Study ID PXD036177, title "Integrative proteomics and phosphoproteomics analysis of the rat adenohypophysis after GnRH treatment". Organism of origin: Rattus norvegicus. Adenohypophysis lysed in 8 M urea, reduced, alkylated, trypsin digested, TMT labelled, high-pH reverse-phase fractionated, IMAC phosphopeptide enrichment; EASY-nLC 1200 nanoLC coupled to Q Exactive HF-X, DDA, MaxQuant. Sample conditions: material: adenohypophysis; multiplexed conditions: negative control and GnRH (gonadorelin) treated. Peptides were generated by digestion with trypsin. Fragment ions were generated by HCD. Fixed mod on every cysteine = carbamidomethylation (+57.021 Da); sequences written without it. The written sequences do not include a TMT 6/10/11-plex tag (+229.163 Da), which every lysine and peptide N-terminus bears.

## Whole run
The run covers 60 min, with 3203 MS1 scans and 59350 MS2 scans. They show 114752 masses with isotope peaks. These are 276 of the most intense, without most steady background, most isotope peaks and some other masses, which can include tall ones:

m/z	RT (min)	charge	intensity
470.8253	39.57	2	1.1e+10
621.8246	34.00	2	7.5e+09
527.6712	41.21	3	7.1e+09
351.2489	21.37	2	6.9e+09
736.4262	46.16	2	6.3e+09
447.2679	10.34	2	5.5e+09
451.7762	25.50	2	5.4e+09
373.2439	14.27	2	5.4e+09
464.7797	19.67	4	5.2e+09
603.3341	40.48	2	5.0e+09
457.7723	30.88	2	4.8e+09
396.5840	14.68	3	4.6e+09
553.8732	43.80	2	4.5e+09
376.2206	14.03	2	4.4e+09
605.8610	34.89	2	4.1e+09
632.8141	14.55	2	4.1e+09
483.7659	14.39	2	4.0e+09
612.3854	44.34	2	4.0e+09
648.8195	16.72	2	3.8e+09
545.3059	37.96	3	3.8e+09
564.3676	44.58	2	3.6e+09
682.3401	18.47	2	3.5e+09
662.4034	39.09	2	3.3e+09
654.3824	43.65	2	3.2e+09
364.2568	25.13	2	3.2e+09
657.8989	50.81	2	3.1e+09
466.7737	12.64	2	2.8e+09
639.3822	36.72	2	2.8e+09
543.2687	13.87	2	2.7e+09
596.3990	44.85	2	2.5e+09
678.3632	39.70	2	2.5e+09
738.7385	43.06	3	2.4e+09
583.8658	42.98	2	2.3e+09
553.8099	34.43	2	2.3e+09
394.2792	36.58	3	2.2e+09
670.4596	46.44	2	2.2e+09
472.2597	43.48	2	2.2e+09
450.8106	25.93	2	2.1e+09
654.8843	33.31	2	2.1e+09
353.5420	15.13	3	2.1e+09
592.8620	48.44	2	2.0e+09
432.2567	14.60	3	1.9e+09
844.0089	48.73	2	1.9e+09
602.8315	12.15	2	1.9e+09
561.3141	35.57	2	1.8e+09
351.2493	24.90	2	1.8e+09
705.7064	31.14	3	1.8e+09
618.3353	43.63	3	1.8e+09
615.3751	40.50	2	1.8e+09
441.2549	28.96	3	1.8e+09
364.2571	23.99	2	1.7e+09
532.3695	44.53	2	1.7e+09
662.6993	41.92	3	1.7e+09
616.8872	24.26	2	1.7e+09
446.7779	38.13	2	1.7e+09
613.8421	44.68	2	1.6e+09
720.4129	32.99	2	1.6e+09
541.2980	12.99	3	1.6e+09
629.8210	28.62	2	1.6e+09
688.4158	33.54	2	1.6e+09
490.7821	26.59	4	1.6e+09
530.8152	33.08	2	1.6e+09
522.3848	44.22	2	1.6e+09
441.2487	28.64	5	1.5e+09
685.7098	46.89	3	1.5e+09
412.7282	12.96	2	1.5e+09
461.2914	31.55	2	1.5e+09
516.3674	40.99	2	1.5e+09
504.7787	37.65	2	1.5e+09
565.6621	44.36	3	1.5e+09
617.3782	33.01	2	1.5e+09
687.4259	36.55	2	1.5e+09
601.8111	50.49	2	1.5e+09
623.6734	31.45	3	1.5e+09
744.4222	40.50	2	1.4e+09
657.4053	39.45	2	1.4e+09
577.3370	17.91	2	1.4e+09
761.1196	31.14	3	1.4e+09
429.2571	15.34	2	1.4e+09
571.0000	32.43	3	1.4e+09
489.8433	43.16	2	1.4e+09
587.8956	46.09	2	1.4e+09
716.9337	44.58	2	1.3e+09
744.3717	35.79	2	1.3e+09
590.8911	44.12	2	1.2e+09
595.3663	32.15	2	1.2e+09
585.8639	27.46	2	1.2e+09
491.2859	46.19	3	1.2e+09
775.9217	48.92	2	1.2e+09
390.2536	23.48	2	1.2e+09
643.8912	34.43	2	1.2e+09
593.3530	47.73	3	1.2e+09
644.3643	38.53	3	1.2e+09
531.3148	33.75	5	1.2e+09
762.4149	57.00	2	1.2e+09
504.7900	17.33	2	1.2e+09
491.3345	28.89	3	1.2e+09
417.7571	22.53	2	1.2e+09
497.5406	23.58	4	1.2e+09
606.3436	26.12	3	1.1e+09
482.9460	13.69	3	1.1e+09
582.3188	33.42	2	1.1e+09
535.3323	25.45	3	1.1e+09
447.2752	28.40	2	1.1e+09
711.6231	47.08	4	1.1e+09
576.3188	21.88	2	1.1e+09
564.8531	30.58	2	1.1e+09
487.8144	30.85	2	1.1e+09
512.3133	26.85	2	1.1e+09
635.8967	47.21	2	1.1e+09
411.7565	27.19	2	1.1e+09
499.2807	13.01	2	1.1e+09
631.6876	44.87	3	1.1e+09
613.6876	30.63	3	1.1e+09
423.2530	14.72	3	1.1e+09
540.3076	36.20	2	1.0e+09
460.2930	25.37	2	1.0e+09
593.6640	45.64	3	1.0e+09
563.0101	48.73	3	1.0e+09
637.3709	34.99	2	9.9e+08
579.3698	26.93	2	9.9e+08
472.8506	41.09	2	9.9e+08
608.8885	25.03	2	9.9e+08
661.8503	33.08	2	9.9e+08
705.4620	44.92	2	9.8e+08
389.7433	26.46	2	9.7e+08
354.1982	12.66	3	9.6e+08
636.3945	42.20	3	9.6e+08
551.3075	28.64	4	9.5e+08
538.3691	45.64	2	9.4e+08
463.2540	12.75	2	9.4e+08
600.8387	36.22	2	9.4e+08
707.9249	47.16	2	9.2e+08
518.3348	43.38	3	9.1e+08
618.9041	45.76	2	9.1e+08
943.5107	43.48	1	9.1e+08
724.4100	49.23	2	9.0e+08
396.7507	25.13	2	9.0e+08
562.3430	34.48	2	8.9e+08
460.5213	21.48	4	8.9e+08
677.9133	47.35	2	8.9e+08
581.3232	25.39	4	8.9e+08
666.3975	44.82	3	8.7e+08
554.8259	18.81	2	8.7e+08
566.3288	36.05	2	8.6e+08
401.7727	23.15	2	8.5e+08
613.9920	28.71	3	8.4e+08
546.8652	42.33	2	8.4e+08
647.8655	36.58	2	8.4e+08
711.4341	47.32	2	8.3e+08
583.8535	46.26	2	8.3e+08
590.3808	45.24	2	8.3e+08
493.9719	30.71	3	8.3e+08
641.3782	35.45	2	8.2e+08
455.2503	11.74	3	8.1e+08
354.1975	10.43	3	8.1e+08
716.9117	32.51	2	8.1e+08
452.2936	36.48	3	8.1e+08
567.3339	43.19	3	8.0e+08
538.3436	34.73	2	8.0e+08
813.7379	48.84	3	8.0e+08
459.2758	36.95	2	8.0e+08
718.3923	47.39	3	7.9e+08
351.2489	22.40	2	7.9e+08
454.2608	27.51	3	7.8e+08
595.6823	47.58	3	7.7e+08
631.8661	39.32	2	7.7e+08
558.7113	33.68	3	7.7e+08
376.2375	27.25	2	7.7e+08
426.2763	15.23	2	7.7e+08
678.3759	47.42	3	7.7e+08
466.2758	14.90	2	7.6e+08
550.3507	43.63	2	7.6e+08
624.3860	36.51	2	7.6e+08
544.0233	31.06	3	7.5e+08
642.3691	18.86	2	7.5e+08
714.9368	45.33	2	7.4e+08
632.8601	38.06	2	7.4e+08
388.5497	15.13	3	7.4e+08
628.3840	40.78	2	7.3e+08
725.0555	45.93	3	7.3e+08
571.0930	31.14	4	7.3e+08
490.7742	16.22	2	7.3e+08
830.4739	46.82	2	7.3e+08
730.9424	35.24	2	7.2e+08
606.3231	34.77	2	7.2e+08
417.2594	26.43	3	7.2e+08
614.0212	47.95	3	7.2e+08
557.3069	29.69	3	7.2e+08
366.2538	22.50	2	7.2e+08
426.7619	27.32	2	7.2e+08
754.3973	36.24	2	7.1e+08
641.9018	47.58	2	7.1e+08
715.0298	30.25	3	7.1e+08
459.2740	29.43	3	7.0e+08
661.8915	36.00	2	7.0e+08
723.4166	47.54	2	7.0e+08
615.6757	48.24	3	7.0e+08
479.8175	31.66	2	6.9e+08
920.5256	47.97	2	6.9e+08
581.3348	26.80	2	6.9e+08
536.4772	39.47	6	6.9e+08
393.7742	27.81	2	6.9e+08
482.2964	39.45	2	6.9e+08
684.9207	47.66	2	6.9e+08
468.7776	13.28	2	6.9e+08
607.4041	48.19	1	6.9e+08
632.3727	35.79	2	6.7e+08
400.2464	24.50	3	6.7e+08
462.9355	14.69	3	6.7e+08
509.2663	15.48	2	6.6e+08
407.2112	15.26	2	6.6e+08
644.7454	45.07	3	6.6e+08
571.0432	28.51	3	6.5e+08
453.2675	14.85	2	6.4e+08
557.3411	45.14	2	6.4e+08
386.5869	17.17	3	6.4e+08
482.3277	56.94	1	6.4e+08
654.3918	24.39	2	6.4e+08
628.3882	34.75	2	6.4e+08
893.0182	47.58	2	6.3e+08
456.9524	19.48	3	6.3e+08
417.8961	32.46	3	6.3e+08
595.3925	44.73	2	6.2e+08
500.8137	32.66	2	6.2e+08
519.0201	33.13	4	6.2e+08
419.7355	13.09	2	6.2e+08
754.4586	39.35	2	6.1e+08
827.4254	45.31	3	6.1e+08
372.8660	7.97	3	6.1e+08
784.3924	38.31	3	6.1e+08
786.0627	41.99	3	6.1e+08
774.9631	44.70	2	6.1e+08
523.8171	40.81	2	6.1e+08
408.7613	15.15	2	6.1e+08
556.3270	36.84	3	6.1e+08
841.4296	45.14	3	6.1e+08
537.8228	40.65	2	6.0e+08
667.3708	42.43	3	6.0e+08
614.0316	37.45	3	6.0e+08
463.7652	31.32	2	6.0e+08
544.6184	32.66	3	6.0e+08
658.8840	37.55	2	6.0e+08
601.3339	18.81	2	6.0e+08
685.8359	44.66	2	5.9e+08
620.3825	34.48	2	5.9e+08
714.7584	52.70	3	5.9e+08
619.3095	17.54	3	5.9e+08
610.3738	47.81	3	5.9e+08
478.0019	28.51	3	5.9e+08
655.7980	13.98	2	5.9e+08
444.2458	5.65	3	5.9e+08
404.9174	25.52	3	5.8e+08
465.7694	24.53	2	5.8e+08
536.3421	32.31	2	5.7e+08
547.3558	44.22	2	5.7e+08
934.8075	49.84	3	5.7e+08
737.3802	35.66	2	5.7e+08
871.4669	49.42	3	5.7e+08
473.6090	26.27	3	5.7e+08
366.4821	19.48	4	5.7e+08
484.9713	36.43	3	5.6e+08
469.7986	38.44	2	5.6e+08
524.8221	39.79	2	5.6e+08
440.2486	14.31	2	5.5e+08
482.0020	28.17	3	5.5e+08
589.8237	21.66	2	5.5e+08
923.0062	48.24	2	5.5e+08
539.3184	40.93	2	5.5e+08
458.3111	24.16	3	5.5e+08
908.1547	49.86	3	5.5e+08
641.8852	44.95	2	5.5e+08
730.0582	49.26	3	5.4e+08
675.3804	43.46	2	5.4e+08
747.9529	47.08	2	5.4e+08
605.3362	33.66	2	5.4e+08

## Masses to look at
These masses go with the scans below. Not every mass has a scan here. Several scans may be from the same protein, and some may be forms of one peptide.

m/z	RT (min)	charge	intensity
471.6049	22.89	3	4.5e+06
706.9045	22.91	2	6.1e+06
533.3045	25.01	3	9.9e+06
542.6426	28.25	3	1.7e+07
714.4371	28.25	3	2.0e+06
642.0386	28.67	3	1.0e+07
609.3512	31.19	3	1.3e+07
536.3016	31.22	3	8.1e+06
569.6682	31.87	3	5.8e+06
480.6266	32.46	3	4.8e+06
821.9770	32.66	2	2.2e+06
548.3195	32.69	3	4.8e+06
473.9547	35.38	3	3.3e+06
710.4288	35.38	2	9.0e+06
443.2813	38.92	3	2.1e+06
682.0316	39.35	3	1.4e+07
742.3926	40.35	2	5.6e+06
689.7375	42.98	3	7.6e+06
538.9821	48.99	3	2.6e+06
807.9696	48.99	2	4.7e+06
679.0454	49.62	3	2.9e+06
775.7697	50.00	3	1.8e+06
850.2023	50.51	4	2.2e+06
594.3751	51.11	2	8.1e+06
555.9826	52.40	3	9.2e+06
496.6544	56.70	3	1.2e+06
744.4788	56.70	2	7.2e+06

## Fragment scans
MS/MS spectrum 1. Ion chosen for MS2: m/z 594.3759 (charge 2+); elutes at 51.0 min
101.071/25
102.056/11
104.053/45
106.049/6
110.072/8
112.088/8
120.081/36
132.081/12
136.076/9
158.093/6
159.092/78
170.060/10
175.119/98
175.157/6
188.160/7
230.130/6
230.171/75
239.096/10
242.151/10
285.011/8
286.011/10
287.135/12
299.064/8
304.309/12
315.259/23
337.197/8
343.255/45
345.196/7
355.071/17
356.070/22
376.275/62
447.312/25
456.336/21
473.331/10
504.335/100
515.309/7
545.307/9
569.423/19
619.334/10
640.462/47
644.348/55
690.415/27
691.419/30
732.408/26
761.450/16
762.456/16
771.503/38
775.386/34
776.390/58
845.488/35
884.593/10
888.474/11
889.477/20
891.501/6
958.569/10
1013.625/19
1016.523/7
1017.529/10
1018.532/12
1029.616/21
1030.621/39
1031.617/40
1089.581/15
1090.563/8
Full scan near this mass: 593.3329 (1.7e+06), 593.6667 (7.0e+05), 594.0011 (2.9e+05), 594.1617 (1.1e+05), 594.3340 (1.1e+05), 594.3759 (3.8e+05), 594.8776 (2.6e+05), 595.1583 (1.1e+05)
Top hit: LIIAMLER
Est. probability: 99%
Peaks accounted for: imm(E) at 102.056 | imm(M) at 104.053 | imm(R-NH3) at 112.088 | y1-NH3 at 158.093 | y1 at 175.119 | whole tag at 230.171 | y2-NH3 at 287.135 | a1 at 315.259 | b1 at 343.255 | b2 at 456.336 | b3 at 569.423 | b4 at 640.462 | y6 at 732.408 | b5 at 771.503 | y7 at 845.488 | b6 at 884.593 | b7 at 1013.625
Another precursor seems to contribute: DLGEMLQAWGAK, 3+, precursor 593.00. Ions: y1 at 376.275 | y2 at 447.312 | y3 at 504.335 | b4 at 644.348 | y4 at 690.415 | y5 at 761.450 | b5 at 775.386 | b6 at 888.474

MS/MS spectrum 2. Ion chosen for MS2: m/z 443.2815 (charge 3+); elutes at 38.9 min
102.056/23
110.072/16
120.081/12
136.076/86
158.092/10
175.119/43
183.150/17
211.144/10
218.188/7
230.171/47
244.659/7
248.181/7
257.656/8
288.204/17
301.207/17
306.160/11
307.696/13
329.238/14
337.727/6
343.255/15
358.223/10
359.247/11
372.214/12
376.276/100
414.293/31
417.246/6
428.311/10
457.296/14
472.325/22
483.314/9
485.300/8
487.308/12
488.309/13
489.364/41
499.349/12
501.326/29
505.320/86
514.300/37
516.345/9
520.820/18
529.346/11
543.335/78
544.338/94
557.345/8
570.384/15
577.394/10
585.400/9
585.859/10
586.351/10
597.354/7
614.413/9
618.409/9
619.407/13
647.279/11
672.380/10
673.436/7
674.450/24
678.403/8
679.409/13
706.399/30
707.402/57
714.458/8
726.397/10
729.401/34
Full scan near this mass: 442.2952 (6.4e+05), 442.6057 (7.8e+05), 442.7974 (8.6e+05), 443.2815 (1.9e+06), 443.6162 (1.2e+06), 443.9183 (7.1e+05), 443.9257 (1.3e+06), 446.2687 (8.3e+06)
Top hit: LRDEILALR
Est. probability: 95%
Peaks accounted for: imm(E) at 102.056 | y1-NH3 at 158.092 | y1 at 175.119 | whole tag at 230.171 | y2 at 288.204 | b3++ at 307.696 | b1 at 343.255 | b4++ at 372.214 | y4 at 472.325 | b6++ at 485.300 | b7++ at 520.820 | b3-NH3 at 597.354 | y6 at 714.458 | b4-NH3 at 726.397

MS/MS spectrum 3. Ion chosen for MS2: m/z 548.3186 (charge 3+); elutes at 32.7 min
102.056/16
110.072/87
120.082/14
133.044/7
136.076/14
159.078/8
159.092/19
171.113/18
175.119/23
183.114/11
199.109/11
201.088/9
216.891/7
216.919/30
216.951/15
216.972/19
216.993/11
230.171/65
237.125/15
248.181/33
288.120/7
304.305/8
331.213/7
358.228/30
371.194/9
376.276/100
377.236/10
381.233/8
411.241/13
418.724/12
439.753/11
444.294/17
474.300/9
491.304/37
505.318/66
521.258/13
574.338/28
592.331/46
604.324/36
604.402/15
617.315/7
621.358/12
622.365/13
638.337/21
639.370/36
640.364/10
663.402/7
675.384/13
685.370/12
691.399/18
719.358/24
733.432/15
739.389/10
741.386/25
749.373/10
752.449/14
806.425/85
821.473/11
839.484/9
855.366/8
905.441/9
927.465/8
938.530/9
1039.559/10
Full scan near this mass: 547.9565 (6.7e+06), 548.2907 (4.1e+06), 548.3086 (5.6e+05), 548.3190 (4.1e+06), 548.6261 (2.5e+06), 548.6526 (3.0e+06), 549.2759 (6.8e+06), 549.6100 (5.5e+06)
Top hit: QPPSISAEVEK
Est. probability: 99%
Peaks accounted for: imm(E) at 102.056 | whole tag at 230.171 | int SAE at 288.120 | b1 at 358.228 | y1 at 376.276 | y2 at 505.318 | b4-H2O at 621.358 | b4 at 639.370 | y4 at 733.432 | b5 at 752.449 | b6-H2O at 821.473 | b6 at 839.484 | b8 at 1039.559

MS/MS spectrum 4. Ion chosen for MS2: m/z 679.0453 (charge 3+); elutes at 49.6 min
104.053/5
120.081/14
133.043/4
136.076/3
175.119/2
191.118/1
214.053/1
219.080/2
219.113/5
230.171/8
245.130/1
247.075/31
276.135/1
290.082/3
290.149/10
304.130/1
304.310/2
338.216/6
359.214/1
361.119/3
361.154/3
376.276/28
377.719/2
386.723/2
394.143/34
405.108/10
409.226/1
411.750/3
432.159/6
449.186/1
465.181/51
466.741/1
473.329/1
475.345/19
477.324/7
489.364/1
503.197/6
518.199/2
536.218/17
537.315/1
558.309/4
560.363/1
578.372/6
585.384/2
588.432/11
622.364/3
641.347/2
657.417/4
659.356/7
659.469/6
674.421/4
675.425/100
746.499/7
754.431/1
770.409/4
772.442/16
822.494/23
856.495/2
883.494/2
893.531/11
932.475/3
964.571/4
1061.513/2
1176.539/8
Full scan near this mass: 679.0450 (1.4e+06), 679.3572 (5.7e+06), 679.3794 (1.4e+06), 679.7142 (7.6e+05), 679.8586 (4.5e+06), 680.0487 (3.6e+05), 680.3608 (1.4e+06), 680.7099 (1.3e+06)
Top hit: EAQTLCEDLSALVK
Est. probability: 99%
Peaks accounted for: imm(C(cam)) at 133.043 | whole tag at 230.171 | b1 at 359.214 | y1 at 376.276 | int CED at 405.108 | y2 at 475.345 | b3 at 558.309 | y3 at 588.432 | b4-H2O at 641.347 | b4 at 659.356 | y4 at 659.469 | y5 at 746.499 | b5-H2O at 754.431 | b5 at 772.442 | b6 at 932.475 | b7 at 1061.513 | b8 at 1176.539

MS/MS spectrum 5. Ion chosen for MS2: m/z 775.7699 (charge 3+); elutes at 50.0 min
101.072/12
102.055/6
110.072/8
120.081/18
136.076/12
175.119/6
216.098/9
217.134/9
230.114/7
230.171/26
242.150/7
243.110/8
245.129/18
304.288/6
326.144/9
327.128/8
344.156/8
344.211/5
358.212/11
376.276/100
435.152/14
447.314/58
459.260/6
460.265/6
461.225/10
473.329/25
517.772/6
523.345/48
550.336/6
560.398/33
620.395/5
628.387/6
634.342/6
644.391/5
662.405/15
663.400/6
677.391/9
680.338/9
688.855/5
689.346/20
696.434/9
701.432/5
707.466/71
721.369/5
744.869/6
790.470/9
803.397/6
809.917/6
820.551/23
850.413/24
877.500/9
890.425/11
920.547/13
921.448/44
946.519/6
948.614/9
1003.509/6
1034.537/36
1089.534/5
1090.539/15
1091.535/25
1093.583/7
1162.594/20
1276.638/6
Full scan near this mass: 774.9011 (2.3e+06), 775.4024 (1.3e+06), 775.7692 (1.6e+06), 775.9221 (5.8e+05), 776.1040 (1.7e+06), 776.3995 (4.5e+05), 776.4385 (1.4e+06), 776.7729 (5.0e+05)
Top hit: EQFSEALQNTQIFLAK
Est. probability: 99%
Peaks accounted for: imm(Q) at 101.072 | imm(E) at 102.055 | imm(F) at 120.081 | int NT at 216.098 | int TQ at 230.114 | whole tag at 230.171 | int LQ at 242.150 | int QN at 243.110 | int QNT-H2O at 326.144 | int QNT at 344.156 | y1 at 376.276 | y2 at 447.314 | y3 at 560.398 | b3 at 634.342 | y4 at 707.466 | b4 at 721.369 | y5 at 820.551 | b5 at 850.413 | b6 at 921.448 | y6 at 948.614 | b7 at 1034.537 | b8 at 1162.594 | b9 at 1276.638

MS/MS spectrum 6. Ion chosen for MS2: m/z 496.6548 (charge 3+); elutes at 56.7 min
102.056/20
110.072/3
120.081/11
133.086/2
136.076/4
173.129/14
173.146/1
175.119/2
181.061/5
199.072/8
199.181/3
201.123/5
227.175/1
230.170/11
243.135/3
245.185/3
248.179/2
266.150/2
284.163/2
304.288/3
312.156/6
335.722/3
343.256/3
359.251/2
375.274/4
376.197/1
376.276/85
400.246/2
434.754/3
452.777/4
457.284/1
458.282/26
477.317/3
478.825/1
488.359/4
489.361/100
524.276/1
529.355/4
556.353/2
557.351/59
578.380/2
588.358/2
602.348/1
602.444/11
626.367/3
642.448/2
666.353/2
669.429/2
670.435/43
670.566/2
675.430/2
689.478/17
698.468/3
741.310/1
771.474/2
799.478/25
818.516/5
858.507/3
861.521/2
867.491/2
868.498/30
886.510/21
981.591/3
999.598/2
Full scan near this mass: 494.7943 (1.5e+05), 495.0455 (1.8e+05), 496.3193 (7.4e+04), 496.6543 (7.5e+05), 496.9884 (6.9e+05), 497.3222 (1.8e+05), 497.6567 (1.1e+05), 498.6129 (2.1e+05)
Top hit: LDVLESLLK
Est. probability: 99%
Peaks accounted for: imm(E) at 102.056 | int SL-CO at 173.129 | int LL-CO at 199.181 | int SL at 201.123 | int LL at 227.175 | whole tag at 230.170 | int LE at 243.135 | y2++ at 245.185 | b1 at 343.256 | y1-NH3 at 359.251 | y1 at 376.276 | b2 at 458.282 | y2 at 489.361 | a3 at 529.355 | b3 at 557.351 | y3 at 602.444 | b4 at 670.435 | y4 at 689.478 | b5 at 799.478 | y5 at 818.516 | b6-H2O at 868.498 | b6 at 886.510 | b7-H2O at 981.591 | b7 at 999.598

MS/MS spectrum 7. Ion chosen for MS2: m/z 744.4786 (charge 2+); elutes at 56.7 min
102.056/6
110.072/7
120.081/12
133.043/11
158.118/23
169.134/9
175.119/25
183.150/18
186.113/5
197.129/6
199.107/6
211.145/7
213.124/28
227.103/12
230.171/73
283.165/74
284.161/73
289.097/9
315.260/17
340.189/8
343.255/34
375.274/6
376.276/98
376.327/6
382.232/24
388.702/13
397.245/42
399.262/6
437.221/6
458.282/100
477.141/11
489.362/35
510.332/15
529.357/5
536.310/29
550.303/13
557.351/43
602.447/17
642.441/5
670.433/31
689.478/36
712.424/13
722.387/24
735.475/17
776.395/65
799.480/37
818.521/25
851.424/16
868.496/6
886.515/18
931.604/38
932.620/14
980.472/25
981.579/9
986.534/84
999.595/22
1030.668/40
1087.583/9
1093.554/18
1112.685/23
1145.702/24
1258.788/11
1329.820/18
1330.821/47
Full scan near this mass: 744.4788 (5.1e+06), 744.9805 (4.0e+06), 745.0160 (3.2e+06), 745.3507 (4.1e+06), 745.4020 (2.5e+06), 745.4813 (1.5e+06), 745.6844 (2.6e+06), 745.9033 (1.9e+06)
The same neutral mass as scan 6, at another charge and at about the same time. The peaks in common include that scan's b5, b6, b7, y1, y2, y3, y4 and y5.
Top hit: LDVLESLLK
Est. probability: 99%
Peaks accounted for: imm(E) at 102.056 | whole tag at 230.171 | a1 at 315.260 | b1 at 343.255 | y1 at 376.276 | b2 at 458.282 | y2 at 489.362 | a3 at 529.357 | b3 at 557.351 | y3 at 602.447 | a4 at 642.441 | b4 at 670.433 | y4 at 689.478 | precursor-H2O++ at 735.475 | b5 at 799.480 | y5 at 818.521 | b6-H2O at 868.496 | b6 at 886.515 | y6 at 931.604 | b7-H2O at 981.579 | b7 at 999.595 | y7 at 1030.668 | b8 at 1112.685 | y8 at 1145.702

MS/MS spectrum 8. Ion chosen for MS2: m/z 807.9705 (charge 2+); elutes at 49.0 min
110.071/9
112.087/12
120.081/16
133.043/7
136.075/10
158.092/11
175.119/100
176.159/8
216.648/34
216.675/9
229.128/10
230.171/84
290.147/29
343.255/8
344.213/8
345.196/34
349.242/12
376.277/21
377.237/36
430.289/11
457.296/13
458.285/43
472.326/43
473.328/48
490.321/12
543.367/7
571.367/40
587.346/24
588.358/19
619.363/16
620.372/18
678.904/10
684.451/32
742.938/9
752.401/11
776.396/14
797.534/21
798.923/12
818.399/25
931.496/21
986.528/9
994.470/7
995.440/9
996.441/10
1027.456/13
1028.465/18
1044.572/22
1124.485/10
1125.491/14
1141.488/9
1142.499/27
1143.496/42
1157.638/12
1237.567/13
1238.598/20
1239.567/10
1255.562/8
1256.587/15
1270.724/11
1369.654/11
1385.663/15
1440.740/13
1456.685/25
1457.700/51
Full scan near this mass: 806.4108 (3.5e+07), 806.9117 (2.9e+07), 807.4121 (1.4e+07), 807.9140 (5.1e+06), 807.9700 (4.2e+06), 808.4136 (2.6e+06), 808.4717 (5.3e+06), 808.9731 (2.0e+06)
Top hit: DLILLGATAVEDR
Est. probability: 99%
Peaks accounted for: imm(R-NH3) at 112.087 | y1-NH3 at 158.092 | y1 at 175.119 | whole tag at 230.171 | y2 at 290.147 | b1 at 345.196 | a2 at 430.289 | b2 at 458.285 | a3 at 543.367 | b3 at 571.367 | b4 at 684.451 | b5 at 797.534 | y8 at 818.399 | y9 at 931.496 | y10 at 1044.572 | y11 at 1157.638 | y12 at 1270.724

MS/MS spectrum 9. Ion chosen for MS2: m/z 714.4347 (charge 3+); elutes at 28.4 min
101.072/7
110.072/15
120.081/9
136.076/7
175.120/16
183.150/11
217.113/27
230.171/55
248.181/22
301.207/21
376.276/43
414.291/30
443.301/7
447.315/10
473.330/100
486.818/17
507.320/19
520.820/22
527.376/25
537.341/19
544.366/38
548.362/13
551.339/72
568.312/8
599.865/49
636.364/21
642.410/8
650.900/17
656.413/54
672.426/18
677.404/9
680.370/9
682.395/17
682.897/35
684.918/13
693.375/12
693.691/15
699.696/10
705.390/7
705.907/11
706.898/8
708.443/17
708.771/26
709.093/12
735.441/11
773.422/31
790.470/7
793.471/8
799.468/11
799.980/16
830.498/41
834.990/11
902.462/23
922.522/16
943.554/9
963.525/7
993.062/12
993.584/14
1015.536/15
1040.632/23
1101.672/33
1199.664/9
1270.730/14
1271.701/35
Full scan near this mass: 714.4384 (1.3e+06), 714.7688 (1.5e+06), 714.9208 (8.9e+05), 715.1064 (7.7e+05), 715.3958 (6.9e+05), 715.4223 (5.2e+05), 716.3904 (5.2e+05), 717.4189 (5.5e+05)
Top hit: KLANSEPIGTQAPK
Est. probability: 99%
Peaks accounted for: imm(Q) at 101.072 | whole tag at 230.171 | y1 at 376.276 | b4++ at 443.301 | y2 at 473.330 | b5++ at 486.818 | y8++ at 520.820 | y3 at 544.366 | b6++ at 551.339 | int PIGTQA at 568.312 | b7++ at 599.865 | b8++ at 656.413 | y4 at 672.426 | b9++ at 684.918 | b10++ at 735.441 | b11-H2O++ at 790.470 | b11++ at 799.468 | y6 at 830.498 | b12++ at 834.990 | y8 at 1040.632 | b6 at 1101.672
Another precursor seems to contribute: ALIEHEMK, 2+, precursor 714.92. Ions: b2 at 414.291 | y2 at 507.320 | b3 at 527.376 | y3 at 636.364 | y4 at 773.422 | y5 at 902.462 | b6 at 922.522

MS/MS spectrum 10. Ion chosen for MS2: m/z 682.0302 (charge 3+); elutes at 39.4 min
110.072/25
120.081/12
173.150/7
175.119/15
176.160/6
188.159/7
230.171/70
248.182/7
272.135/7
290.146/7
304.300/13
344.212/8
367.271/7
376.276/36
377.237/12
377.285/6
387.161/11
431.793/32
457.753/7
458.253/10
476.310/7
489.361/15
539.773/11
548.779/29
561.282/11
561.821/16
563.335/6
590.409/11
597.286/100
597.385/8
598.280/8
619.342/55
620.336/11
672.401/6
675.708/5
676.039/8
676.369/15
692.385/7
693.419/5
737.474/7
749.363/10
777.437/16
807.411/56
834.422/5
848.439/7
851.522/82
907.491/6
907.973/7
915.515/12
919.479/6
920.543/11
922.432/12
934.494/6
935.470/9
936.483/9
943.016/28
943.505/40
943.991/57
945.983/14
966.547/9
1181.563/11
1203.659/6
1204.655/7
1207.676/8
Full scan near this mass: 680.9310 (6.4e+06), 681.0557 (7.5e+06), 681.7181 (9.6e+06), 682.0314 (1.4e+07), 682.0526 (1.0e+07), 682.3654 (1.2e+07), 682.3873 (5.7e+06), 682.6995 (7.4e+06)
Top hit: FVSEDDRN(+0.98)NFTLK
Est. probability: 98%
Peaks accounted for: imm(F) at 120.081 | whole tag at 230.171 | int DR at 272.135 | y1 at 376.276 | b1 at 377.237 | int DDR at 387.161 | b2 at 476.310 | y2 at 489.361 | b7++ at 539.773 | y7++ at 561.821 | b3 at 563.335 | y3 at 590.409 | b8++ at 597.286 | y8++ at 619.342 | b4 at 692.385 | y4 at 737.474 | b5 at 807.411 | y12++ at 834.422 | y5 at 851.522 | b6 at 922.432 | y6 at 966.547

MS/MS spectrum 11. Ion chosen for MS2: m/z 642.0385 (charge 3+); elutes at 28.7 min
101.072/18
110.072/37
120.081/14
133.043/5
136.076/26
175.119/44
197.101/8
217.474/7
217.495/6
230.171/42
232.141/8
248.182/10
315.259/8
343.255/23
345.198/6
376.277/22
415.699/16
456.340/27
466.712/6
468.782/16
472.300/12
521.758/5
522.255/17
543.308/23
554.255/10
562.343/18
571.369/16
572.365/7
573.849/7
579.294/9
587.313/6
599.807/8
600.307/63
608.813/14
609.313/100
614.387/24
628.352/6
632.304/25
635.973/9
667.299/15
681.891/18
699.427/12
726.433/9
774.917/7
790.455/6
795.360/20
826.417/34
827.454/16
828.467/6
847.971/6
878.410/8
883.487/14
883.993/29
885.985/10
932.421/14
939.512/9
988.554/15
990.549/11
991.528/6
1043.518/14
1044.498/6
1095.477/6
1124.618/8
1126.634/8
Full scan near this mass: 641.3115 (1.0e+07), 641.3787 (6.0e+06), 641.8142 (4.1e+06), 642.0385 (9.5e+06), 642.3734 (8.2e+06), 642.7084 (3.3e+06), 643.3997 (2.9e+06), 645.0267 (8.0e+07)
Top hit: DAYKPITDADK
Est. probability: 90%
Peaks accounted for: imm(Y) at 136.076 | whole tag at 230.171 | b1 at 345.198 | y1 at 376.277 | b4++ at 468.782 | y3 at 562.343 | b6++ at 573.849 | b3 at 579.294 | b8++ at 681.891 | b10++ at 774.917 | y10++ at 790.455 | y7 at 988.554

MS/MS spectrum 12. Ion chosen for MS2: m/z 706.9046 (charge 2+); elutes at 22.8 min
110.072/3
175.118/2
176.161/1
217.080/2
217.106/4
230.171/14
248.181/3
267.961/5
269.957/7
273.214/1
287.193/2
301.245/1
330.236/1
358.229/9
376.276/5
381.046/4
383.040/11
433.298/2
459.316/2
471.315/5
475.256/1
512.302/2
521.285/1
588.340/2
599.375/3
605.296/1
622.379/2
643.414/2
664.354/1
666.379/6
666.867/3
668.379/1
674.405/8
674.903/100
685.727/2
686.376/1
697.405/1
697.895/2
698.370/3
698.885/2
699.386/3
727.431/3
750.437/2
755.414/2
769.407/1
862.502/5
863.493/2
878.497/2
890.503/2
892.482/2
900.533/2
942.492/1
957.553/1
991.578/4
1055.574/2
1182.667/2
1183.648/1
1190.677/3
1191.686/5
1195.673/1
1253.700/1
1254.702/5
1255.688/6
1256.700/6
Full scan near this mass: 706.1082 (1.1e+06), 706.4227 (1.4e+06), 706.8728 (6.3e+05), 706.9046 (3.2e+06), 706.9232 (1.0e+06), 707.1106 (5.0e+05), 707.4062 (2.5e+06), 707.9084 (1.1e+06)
Top hit: QIQQYM(+15.99)K
Est. probability: 90%
Peaks accounted for: whole tag at 230.171 | a1 at 330.236 | b1 at 358.229 | y1 at 376.276 | y2-CH4SO at 459.316 | b2 at 471.315 | b3 at 599.375 | y3-CH4SO at 622.379 | precursor-CH4SO++ at 674.903 | y3 at 686.376 | precursor-H2O++ at 697.895 | b4 at 727.431 | y4-CH4SO at 750.437 | a5 at 862.502 | y5-CH4SO at 878.497 | b5 at 890.503 | y5 at 942.492 | y6-CH4SO at 991.578 | y6 at 1055.574

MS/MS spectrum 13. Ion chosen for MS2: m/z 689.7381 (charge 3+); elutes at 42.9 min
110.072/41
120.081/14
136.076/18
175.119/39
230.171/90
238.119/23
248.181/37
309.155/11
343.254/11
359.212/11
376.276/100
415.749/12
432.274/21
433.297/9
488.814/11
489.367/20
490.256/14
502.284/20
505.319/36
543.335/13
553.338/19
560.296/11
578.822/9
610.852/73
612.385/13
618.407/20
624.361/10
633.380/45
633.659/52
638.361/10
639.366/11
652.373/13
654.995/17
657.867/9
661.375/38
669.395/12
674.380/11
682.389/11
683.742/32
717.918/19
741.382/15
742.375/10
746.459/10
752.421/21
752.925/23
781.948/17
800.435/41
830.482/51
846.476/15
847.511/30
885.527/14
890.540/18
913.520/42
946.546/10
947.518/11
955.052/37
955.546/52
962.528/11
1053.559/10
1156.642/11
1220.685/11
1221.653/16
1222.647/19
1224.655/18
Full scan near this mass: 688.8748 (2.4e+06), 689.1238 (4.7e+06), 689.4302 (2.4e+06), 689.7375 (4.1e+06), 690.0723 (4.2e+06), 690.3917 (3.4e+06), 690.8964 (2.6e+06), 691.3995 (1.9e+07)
Top hit: FKELEDTIQEK
Est. probability: 99%
Peaks accounted for: imm(F) at 120.081 | whole tag at 230.171 | y1 at 376.276 | y5-NH3++ at 415.749 | b3++ at 432.274 | b4++ at 488.814 | y2 at 505.319 | b5++ at 553.338 | b6++ at 610.852 | y3 at 633.380 | b7-H2O++ at 652.373 | b7++ at 661.375 | b8++ at 717.918 | y4 at 746.459 | b9++ at 781.948 | y5-NH3 at 830.482 | b10++ at 846.476 | y5 at 847.511 | y6 at 962.528 | b6 at 1220.685

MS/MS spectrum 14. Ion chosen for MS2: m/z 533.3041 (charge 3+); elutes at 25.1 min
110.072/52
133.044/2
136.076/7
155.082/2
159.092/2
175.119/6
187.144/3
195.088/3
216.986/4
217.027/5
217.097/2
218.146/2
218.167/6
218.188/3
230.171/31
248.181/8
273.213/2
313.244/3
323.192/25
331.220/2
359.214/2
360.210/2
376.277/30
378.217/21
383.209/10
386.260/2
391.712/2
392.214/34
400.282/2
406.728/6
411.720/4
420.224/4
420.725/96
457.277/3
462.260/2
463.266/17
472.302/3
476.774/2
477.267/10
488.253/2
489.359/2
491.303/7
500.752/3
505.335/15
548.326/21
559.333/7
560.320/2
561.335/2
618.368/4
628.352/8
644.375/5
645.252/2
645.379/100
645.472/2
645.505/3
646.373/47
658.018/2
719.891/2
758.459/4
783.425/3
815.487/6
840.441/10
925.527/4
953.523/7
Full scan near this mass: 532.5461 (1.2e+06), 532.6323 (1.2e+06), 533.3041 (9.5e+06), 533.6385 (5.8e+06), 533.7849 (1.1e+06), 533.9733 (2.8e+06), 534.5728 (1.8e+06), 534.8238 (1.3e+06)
Top hit: EISSHGLPGDK
Est. probability: 99%
Peaks accounted for: imm(H) at 110.072 | int PG at 155.082 | int HG at 195.088 | whole tag at 230.171 | y4++ at 323.192 | a1 at 331.220 | b1 at 359.214 | y1 at 376.277 | b5-H2O++ at 383.209 | b5++ at 392.214 | b6-H2O++ at 411.720 | b6++ at 420.725 | b2 at 472.302 | y7++ at 476.774 | b7++ at 477.267 | y2 at 491.303 | y3 at 548.326 | b3 at 559.333 | b4-H2O at 628.352 | y4 at 645.379 | y5 at 758.459 | b5 at 783.425 | y6 at 815.487 | b6 at 840.441 | a7 at 925.527 | b7 at 953.523

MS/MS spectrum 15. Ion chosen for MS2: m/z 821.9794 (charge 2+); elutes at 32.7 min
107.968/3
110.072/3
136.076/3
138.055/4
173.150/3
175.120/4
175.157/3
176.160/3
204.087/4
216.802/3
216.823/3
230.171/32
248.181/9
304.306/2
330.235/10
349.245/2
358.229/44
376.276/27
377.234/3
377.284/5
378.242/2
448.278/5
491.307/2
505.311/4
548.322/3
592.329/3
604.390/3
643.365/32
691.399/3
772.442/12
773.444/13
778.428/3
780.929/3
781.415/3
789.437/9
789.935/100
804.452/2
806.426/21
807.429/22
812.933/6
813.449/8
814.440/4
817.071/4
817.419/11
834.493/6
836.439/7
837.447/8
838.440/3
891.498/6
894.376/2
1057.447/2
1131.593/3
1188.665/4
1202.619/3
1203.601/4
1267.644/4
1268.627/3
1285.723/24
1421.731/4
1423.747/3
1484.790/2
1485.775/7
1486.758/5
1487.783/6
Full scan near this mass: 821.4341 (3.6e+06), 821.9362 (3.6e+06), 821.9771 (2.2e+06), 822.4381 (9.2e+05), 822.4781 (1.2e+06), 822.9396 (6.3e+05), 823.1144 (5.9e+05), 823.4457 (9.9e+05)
Top hit: QPPSISAEVEK
Est. probability: 99%
Peaks accounted for: whole tag at 230.171 | a1 at 330.235 | b1 at 358.229 | y1 at 376.276 | y3 at 604.390 | y10++ at 643.365 | y6 at 891.498 | y9 at 1188.665 | y10 at 1285.723

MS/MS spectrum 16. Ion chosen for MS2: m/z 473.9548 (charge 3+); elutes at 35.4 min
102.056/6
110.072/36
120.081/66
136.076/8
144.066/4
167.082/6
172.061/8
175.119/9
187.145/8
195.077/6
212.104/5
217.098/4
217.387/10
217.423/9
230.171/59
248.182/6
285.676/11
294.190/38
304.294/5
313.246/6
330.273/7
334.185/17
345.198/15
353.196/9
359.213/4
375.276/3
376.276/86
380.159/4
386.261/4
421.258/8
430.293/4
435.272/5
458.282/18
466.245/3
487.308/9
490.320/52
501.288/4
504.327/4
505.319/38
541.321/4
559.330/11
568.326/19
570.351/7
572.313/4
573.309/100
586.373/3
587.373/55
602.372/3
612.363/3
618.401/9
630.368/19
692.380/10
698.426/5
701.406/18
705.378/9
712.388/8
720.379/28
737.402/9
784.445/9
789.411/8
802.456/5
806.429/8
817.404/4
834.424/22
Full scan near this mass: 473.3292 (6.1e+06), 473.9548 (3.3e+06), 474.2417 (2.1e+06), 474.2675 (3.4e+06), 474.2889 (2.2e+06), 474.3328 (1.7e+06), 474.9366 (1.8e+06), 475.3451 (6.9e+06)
Top hit: ELSAATLEK
Est. probability: 99%
Peaks accounted for: imm(E) at 102.056 | whole tag at 230.171 | b1 at 359.213 | y1 at 376.276 | y2-H2O at 487.308 | y2 at 505.319 | b3-H2O at 541.321 | b3 at 559.330 | a4 at 602.372 | b4-H2O at 612.363 | y3 at 618.401 | b4 at 630.368 | b5 at 701.406 | b6-H2O at 784.445 | b6 at 802.456

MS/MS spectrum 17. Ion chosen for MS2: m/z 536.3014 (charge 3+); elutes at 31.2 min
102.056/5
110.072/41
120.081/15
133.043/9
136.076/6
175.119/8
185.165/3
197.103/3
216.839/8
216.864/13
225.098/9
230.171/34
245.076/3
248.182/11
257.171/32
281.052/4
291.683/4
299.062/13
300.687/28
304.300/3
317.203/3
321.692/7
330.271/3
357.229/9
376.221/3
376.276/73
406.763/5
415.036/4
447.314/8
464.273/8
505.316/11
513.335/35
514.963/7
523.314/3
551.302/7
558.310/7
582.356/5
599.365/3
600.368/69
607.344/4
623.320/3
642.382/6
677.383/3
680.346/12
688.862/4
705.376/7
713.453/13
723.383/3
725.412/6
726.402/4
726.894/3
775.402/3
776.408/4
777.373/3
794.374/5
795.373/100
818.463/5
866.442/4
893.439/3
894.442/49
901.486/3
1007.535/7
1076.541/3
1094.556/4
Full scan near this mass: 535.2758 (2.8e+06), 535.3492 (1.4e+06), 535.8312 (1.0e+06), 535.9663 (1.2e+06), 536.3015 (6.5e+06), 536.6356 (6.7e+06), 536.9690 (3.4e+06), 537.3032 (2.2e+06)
Top hit: SFSEDVISHK
Est. probability: 99%
Peaks accounted for: imm(E) at 102.056 | imm(H) at 110.072 | imm(F) at 120.081 | int SH-CO at 197.103 | int SH at 225.098 | whole tag at 230.171 | int ED at 245.076 | y2++ at 257.171 | y3-H2O++ at 291.683 | y3++ at 300.687 | b1 at 317.203 | y4++ at 357.229 | y1 at 376.276 | y5++ at 406.763 | b2 at 464.273 | y2 at 513.335 | a3 at 523.314 | b3 at 551.302 | y3-H2O at 582.356 | y3 at 600.368 | b4 at 680.346 | y4 at 713.453 | b5 at 795.373 | a6 at 866.442 | b6 at 894.442 | b8-H2O at 1076.541 | b8 at 1094.556

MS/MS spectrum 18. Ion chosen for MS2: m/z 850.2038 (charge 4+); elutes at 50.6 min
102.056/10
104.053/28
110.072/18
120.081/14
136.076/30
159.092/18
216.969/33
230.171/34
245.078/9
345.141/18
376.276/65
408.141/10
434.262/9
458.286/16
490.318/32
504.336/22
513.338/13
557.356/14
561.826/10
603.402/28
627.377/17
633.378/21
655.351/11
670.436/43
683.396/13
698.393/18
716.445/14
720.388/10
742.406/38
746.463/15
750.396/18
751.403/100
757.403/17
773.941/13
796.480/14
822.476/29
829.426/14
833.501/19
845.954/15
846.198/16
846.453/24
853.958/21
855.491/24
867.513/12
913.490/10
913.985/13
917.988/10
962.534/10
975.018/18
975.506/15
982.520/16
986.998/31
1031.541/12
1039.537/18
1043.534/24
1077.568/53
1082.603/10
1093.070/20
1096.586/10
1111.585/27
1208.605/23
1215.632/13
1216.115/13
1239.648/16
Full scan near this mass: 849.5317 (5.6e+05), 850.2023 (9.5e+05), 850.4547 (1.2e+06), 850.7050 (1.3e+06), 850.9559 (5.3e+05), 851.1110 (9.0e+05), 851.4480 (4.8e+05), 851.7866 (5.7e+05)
Top hit: VEPQLAEDQPVHGDIDLVMNLIDNHK
Est. probability: 99%
Peaks accounted for: imm(E) at 102.056 | imm(M) at 104.053 | imm(H) at 110.072 | whole tag at 230.171 | y1 at 376.276 | b2 at 458.286 | y2 at 513.338 | y3 at 627.377 | b4 at 683.396 | y17+++ at 720.388 | y4 at 742.406 | b5 at 796.480 | precursor-NH3++++ at 845.954 | precursor-NH3++++ M+1 at 846.198 | precursor-NH3++++ M+2 at 846.453 | y5 at 855.491 | b6 at 867.513 | y14++ at 913.490 | y14++ M+1 at 913.985 | b16++ at 986.998 | y16++ at 1031.541 | b17++ at 1043.534 | y7 at 1082.603 | b18++ at 1093.070 | b8 at 1111.585 | b20++ at 1215.632 | b9 at 1239.648

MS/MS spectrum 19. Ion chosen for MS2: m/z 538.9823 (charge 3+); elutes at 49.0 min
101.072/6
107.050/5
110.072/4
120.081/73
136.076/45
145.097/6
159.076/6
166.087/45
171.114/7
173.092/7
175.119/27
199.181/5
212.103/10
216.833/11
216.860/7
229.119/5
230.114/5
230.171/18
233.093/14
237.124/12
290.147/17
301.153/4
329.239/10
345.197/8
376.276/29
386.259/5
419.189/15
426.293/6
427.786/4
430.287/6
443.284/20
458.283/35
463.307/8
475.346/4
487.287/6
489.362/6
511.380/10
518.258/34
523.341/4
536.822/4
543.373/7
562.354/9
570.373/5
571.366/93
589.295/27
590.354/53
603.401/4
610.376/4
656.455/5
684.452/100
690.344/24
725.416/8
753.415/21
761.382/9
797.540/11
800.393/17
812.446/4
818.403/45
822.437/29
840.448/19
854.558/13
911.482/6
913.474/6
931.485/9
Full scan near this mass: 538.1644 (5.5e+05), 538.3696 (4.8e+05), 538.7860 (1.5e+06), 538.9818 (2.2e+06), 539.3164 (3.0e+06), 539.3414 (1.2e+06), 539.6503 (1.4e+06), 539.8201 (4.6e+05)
The same neutral mass as scan 8, in a different charge state and at about the same time. Shared peaks include that scan's b2, b3, b4, b5, y1, y2, y8 and y9.
Top hit: DLILLGATAVEDR
Est. probability: 99%
Peaks accounted for: int AT-CO at 145.097 | int LG at 171.114 | int AT at 173.092 | y1 at 175.119 | int GAT-H2O at 212.103 | int VE at 229.119 | int GAT at 230.114 | whole tag at 230.171 | y2 at 290.147 | int GATA at 301.153 | b1 at 345.197 | y3 at 419.189 | a2 at 430.287 | b2 at 458.283 | y4 at 518.258 | a3 at 543.373 | b3 at 571.366 | y5 at 589.295 | a4 at 656.455 | b4 at 684.452 | y6 at 690.344 | y7 at 761.382 | b5 at 797.540 | y8-H2O at 800.393 | y8 at 818.403 | b6 at 854.558 | y9-H2O at 913.474 | y9 at 931.485

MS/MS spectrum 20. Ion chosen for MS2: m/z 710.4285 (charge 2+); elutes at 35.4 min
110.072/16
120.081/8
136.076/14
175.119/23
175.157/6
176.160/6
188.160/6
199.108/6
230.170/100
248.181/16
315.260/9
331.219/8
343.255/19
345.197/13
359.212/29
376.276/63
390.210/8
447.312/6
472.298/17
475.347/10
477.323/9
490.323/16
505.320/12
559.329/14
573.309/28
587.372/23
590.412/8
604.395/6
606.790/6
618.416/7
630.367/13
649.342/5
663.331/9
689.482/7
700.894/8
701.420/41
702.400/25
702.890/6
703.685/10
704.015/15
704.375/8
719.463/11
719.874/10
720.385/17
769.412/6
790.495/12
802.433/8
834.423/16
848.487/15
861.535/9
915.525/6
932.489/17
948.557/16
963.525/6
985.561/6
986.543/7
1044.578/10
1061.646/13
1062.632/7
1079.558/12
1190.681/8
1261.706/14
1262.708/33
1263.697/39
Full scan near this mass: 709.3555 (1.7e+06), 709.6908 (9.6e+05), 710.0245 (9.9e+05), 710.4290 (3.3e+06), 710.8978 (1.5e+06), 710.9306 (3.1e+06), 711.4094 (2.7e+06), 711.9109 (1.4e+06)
Same neutral mass as scan 16, in a different charge state and at about the same time. The peaks in common include that scan's b1, b3, b4, y1 and y2.
Top hit: ELSAATLEK
Est. probability: 99%
Peaks accounted for: whole tag at 230.170 | a1 at 331.219 | b1 at 359.212 | y1 at 376.276 | b2 at 472.298 | y2 at 505.320 | b3 at 559.329 | b4 at 630.367 | precursor-H2O++ at 701.420 | y5 at 790.495 | y6 at 861.535 | b7 at 915.525 | y7 at 948.557 | b8 at 1044.578 | y8 at 1061.646
Another precursor seems to contribute: DLDFNPNK, 2+, precursor 710.90. Ions: y2 at 490.323 | b3 at 573.309 | y3 at 587.372 | b5 at 834.423 | y5 at 848.487

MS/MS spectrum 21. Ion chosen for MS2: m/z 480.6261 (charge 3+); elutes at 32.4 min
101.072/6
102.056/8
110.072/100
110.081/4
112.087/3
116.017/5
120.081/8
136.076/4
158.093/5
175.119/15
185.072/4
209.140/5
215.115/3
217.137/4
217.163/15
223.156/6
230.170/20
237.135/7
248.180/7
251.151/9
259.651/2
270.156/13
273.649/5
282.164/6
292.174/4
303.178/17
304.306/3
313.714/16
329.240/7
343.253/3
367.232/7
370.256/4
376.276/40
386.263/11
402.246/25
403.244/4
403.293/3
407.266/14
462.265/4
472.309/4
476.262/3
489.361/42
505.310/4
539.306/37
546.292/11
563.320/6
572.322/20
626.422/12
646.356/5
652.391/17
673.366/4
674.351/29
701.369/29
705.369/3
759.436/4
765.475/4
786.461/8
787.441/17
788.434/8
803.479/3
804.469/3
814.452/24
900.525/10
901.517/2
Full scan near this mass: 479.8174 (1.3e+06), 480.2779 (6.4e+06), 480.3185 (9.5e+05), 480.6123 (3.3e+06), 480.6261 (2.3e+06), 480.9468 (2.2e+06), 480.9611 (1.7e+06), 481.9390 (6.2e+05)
Top hit: VQDELHLK
Est. probability: 99%
Peaks accounted for: imm(Q) at 101.072 | imm(E) at 102.056 | imm(H) at 110.072 | int LH-CO at 223.156 | whole tag at 230.170 | int LH at 251.151 | y3++ at 313.714 | b1 at 329.240 | y4++ at 370.256 | y1 at 376.276 | b6++ at 476.262 | y2 at 489.361 | b3 at 572.322 | y3 at 626.422 | b4 at 701.369 | a5 at 786.461 | b5 at 814.452

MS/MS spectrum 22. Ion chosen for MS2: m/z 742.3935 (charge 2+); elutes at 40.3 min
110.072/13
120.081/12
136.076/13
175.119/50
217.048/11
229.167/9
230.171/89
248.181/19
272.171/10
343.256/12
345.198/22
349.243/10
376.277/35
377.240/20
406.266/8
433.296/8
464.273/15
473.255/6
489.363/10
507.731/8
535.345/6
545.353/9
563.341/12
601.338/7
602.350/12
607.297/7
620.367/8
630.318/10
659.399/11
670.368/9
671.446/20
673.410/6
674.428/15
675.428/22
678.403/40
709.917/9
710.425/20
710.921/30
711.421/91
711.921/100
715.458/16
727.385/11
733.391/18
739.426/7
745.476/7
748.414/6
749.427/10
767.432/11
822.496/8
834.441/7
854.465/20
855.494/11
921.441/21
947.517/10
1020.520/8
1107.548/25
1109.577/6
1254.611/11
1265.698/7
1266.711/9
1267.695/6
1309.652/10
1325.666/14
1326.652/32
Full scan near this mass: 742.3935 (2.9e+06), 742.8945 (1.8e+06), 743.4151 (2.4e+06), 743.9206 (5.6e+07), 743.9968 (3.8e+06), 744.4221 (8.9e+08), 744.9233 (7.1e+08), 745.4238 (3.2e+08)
Top hit: FSVGFSPASAER
Est. probability: 99%
Peaks accounted for: imm(F) at 120.081 | y1 at 175.119 | whole tag at 230.171 | a1 at 349.243 | b1 at 377.240 | b2 at 464.273 | a3 at 535.345 | b3 at 563.341 | b4-H2O at 602.350 | b4 at 620.367 | y6 at 630.318 | precursor-H2O++ at 733.391 | b5-H2O at 749.427 | b5 at 767.432 | b6 at 854.465 | y9 at 921.441 | y10 at 1020.520 | y11 at 1107.548 | b9 at 1109.577 | b11 at 1309.652

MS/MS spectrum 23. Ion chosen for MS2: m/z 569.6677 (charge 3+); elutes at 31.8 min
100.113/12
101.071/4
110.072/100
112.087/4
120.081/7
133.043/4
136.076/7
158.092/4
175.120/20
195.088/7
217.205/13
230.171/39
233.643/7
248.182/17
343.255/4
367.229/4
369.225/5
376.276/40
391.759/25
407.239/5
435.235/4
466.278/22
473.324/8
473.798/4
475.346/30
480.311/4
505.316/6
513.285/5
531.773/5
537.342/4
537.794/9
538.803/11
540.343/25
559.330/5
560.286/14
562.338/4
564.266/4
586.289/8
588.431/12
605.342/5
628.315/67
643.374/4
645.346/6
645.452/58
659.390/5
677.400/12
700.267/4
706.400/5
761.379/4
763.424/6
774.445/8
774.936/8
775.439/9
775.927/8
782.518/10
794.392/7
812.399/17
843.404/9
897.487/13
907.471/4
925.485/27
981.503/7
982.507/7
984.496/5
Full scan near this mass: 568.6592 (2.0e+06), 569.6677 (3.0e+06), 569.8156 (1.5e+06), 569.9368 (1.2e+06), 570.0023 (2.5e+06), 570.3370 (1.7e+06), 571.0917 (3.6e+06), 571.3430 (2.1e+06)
Top hit: PGEDPSLHGIVK
Est. probability: 99%
Peaks accounted for: imm(H) at 110.072 | int HG at 195.088 | whole tag at 230.171 | y1 at 376.276 | y5++ at 391.759 | int HGIV at 407.239 | int PSLH at 435.235 | y2 at 475.346 | b3 at 513.285 | b8++ at 531.773 | y8++ at 540.343 | b9++ at 560.286 | y3 at 588.431 | int PSLHGI at 605.342 | b4 at 628.315 | y4 at 645.452 | y5 at 782.518 | b6-H2O at 794.392 | b6 at 812.399 | a7 at 897.487 | b7-H2O at 907.471 | b7 at 925.485

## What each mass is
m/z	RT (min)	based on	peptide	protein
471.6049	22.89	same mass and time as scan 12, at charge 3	QIQQYM(+15.99)K	Hspa4
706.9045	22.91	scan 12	QIQQYM(+15.99)K	Hspa4
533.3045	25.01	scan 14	EISSHGLPGDK	Dst
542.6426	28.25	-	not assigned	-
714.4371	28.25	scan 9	KLANSEPIGTQAPK	Dst
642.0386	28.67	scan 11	DAYKPITDADK	Dst
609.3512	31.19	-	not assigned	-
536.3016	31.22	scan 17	SFSEDVISHK	Dst
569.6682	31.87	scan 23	PGEDPSLHGIVK	Dst
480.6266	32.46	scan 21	VQDELHLK	a variant or close relative of Dst
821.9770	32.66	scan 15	QPPSISAEVEK	Dst
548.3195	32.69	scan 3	QPPSISAEVEK	Dst
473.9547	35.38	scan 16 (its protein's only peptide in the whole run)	ELSAATLEK	Surf6 (rests on one peptide)
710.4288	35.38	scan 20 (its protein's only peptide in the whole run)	ELSAATLEK	Surf6 (rests on one peptide)
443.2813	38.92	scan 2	LRDEILALR	Dst
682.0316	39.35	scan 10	FVSEDDRN(+0.98)NFTLK	Hspa4
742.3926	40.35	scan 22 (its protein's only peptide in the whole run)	FSVGFSPASAER	Trappc10 (rests on one peptide)
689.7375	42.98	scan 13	FKELEDTIQEK	Dst
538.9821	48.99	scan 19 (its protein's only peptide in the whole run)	DLILLGATAVEDR	Atp11a (rests on one peptide)
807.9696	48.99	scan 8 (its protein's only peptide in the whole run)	DLILLGATAVEDR	Atp11a (rests on one peptide)
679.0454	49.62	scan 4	EAQTLCEDLSALVK	Dst
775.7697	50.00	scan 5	EQFSEALQNTQIFLAK	Dst
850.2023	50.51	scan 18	VEPQLAEDQPVHGDIDLVMNLIDNHK	Dst
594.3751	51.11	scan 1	LIIAMLER	Dst
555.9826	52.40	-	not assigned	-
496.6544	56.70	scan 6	LDVLESLLK	Dst
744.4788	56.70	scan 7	LDVLESLLK	Dst

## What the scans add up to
- Scans 1, 2, 3, 4, 5, 6, 7, 9, 11, 13, 14, 15, 17, 18, 21 and 23: 14 peptides of Dystonin (Dst, A0A8I5ZQD4) or of its close relatives.
- Scans 10 and 12: 2 peptides of Heat shock 70 kDa protein 4 (Hspa4, O88600). These scans cover residues 639-651 and 705-711 of its 840 residues.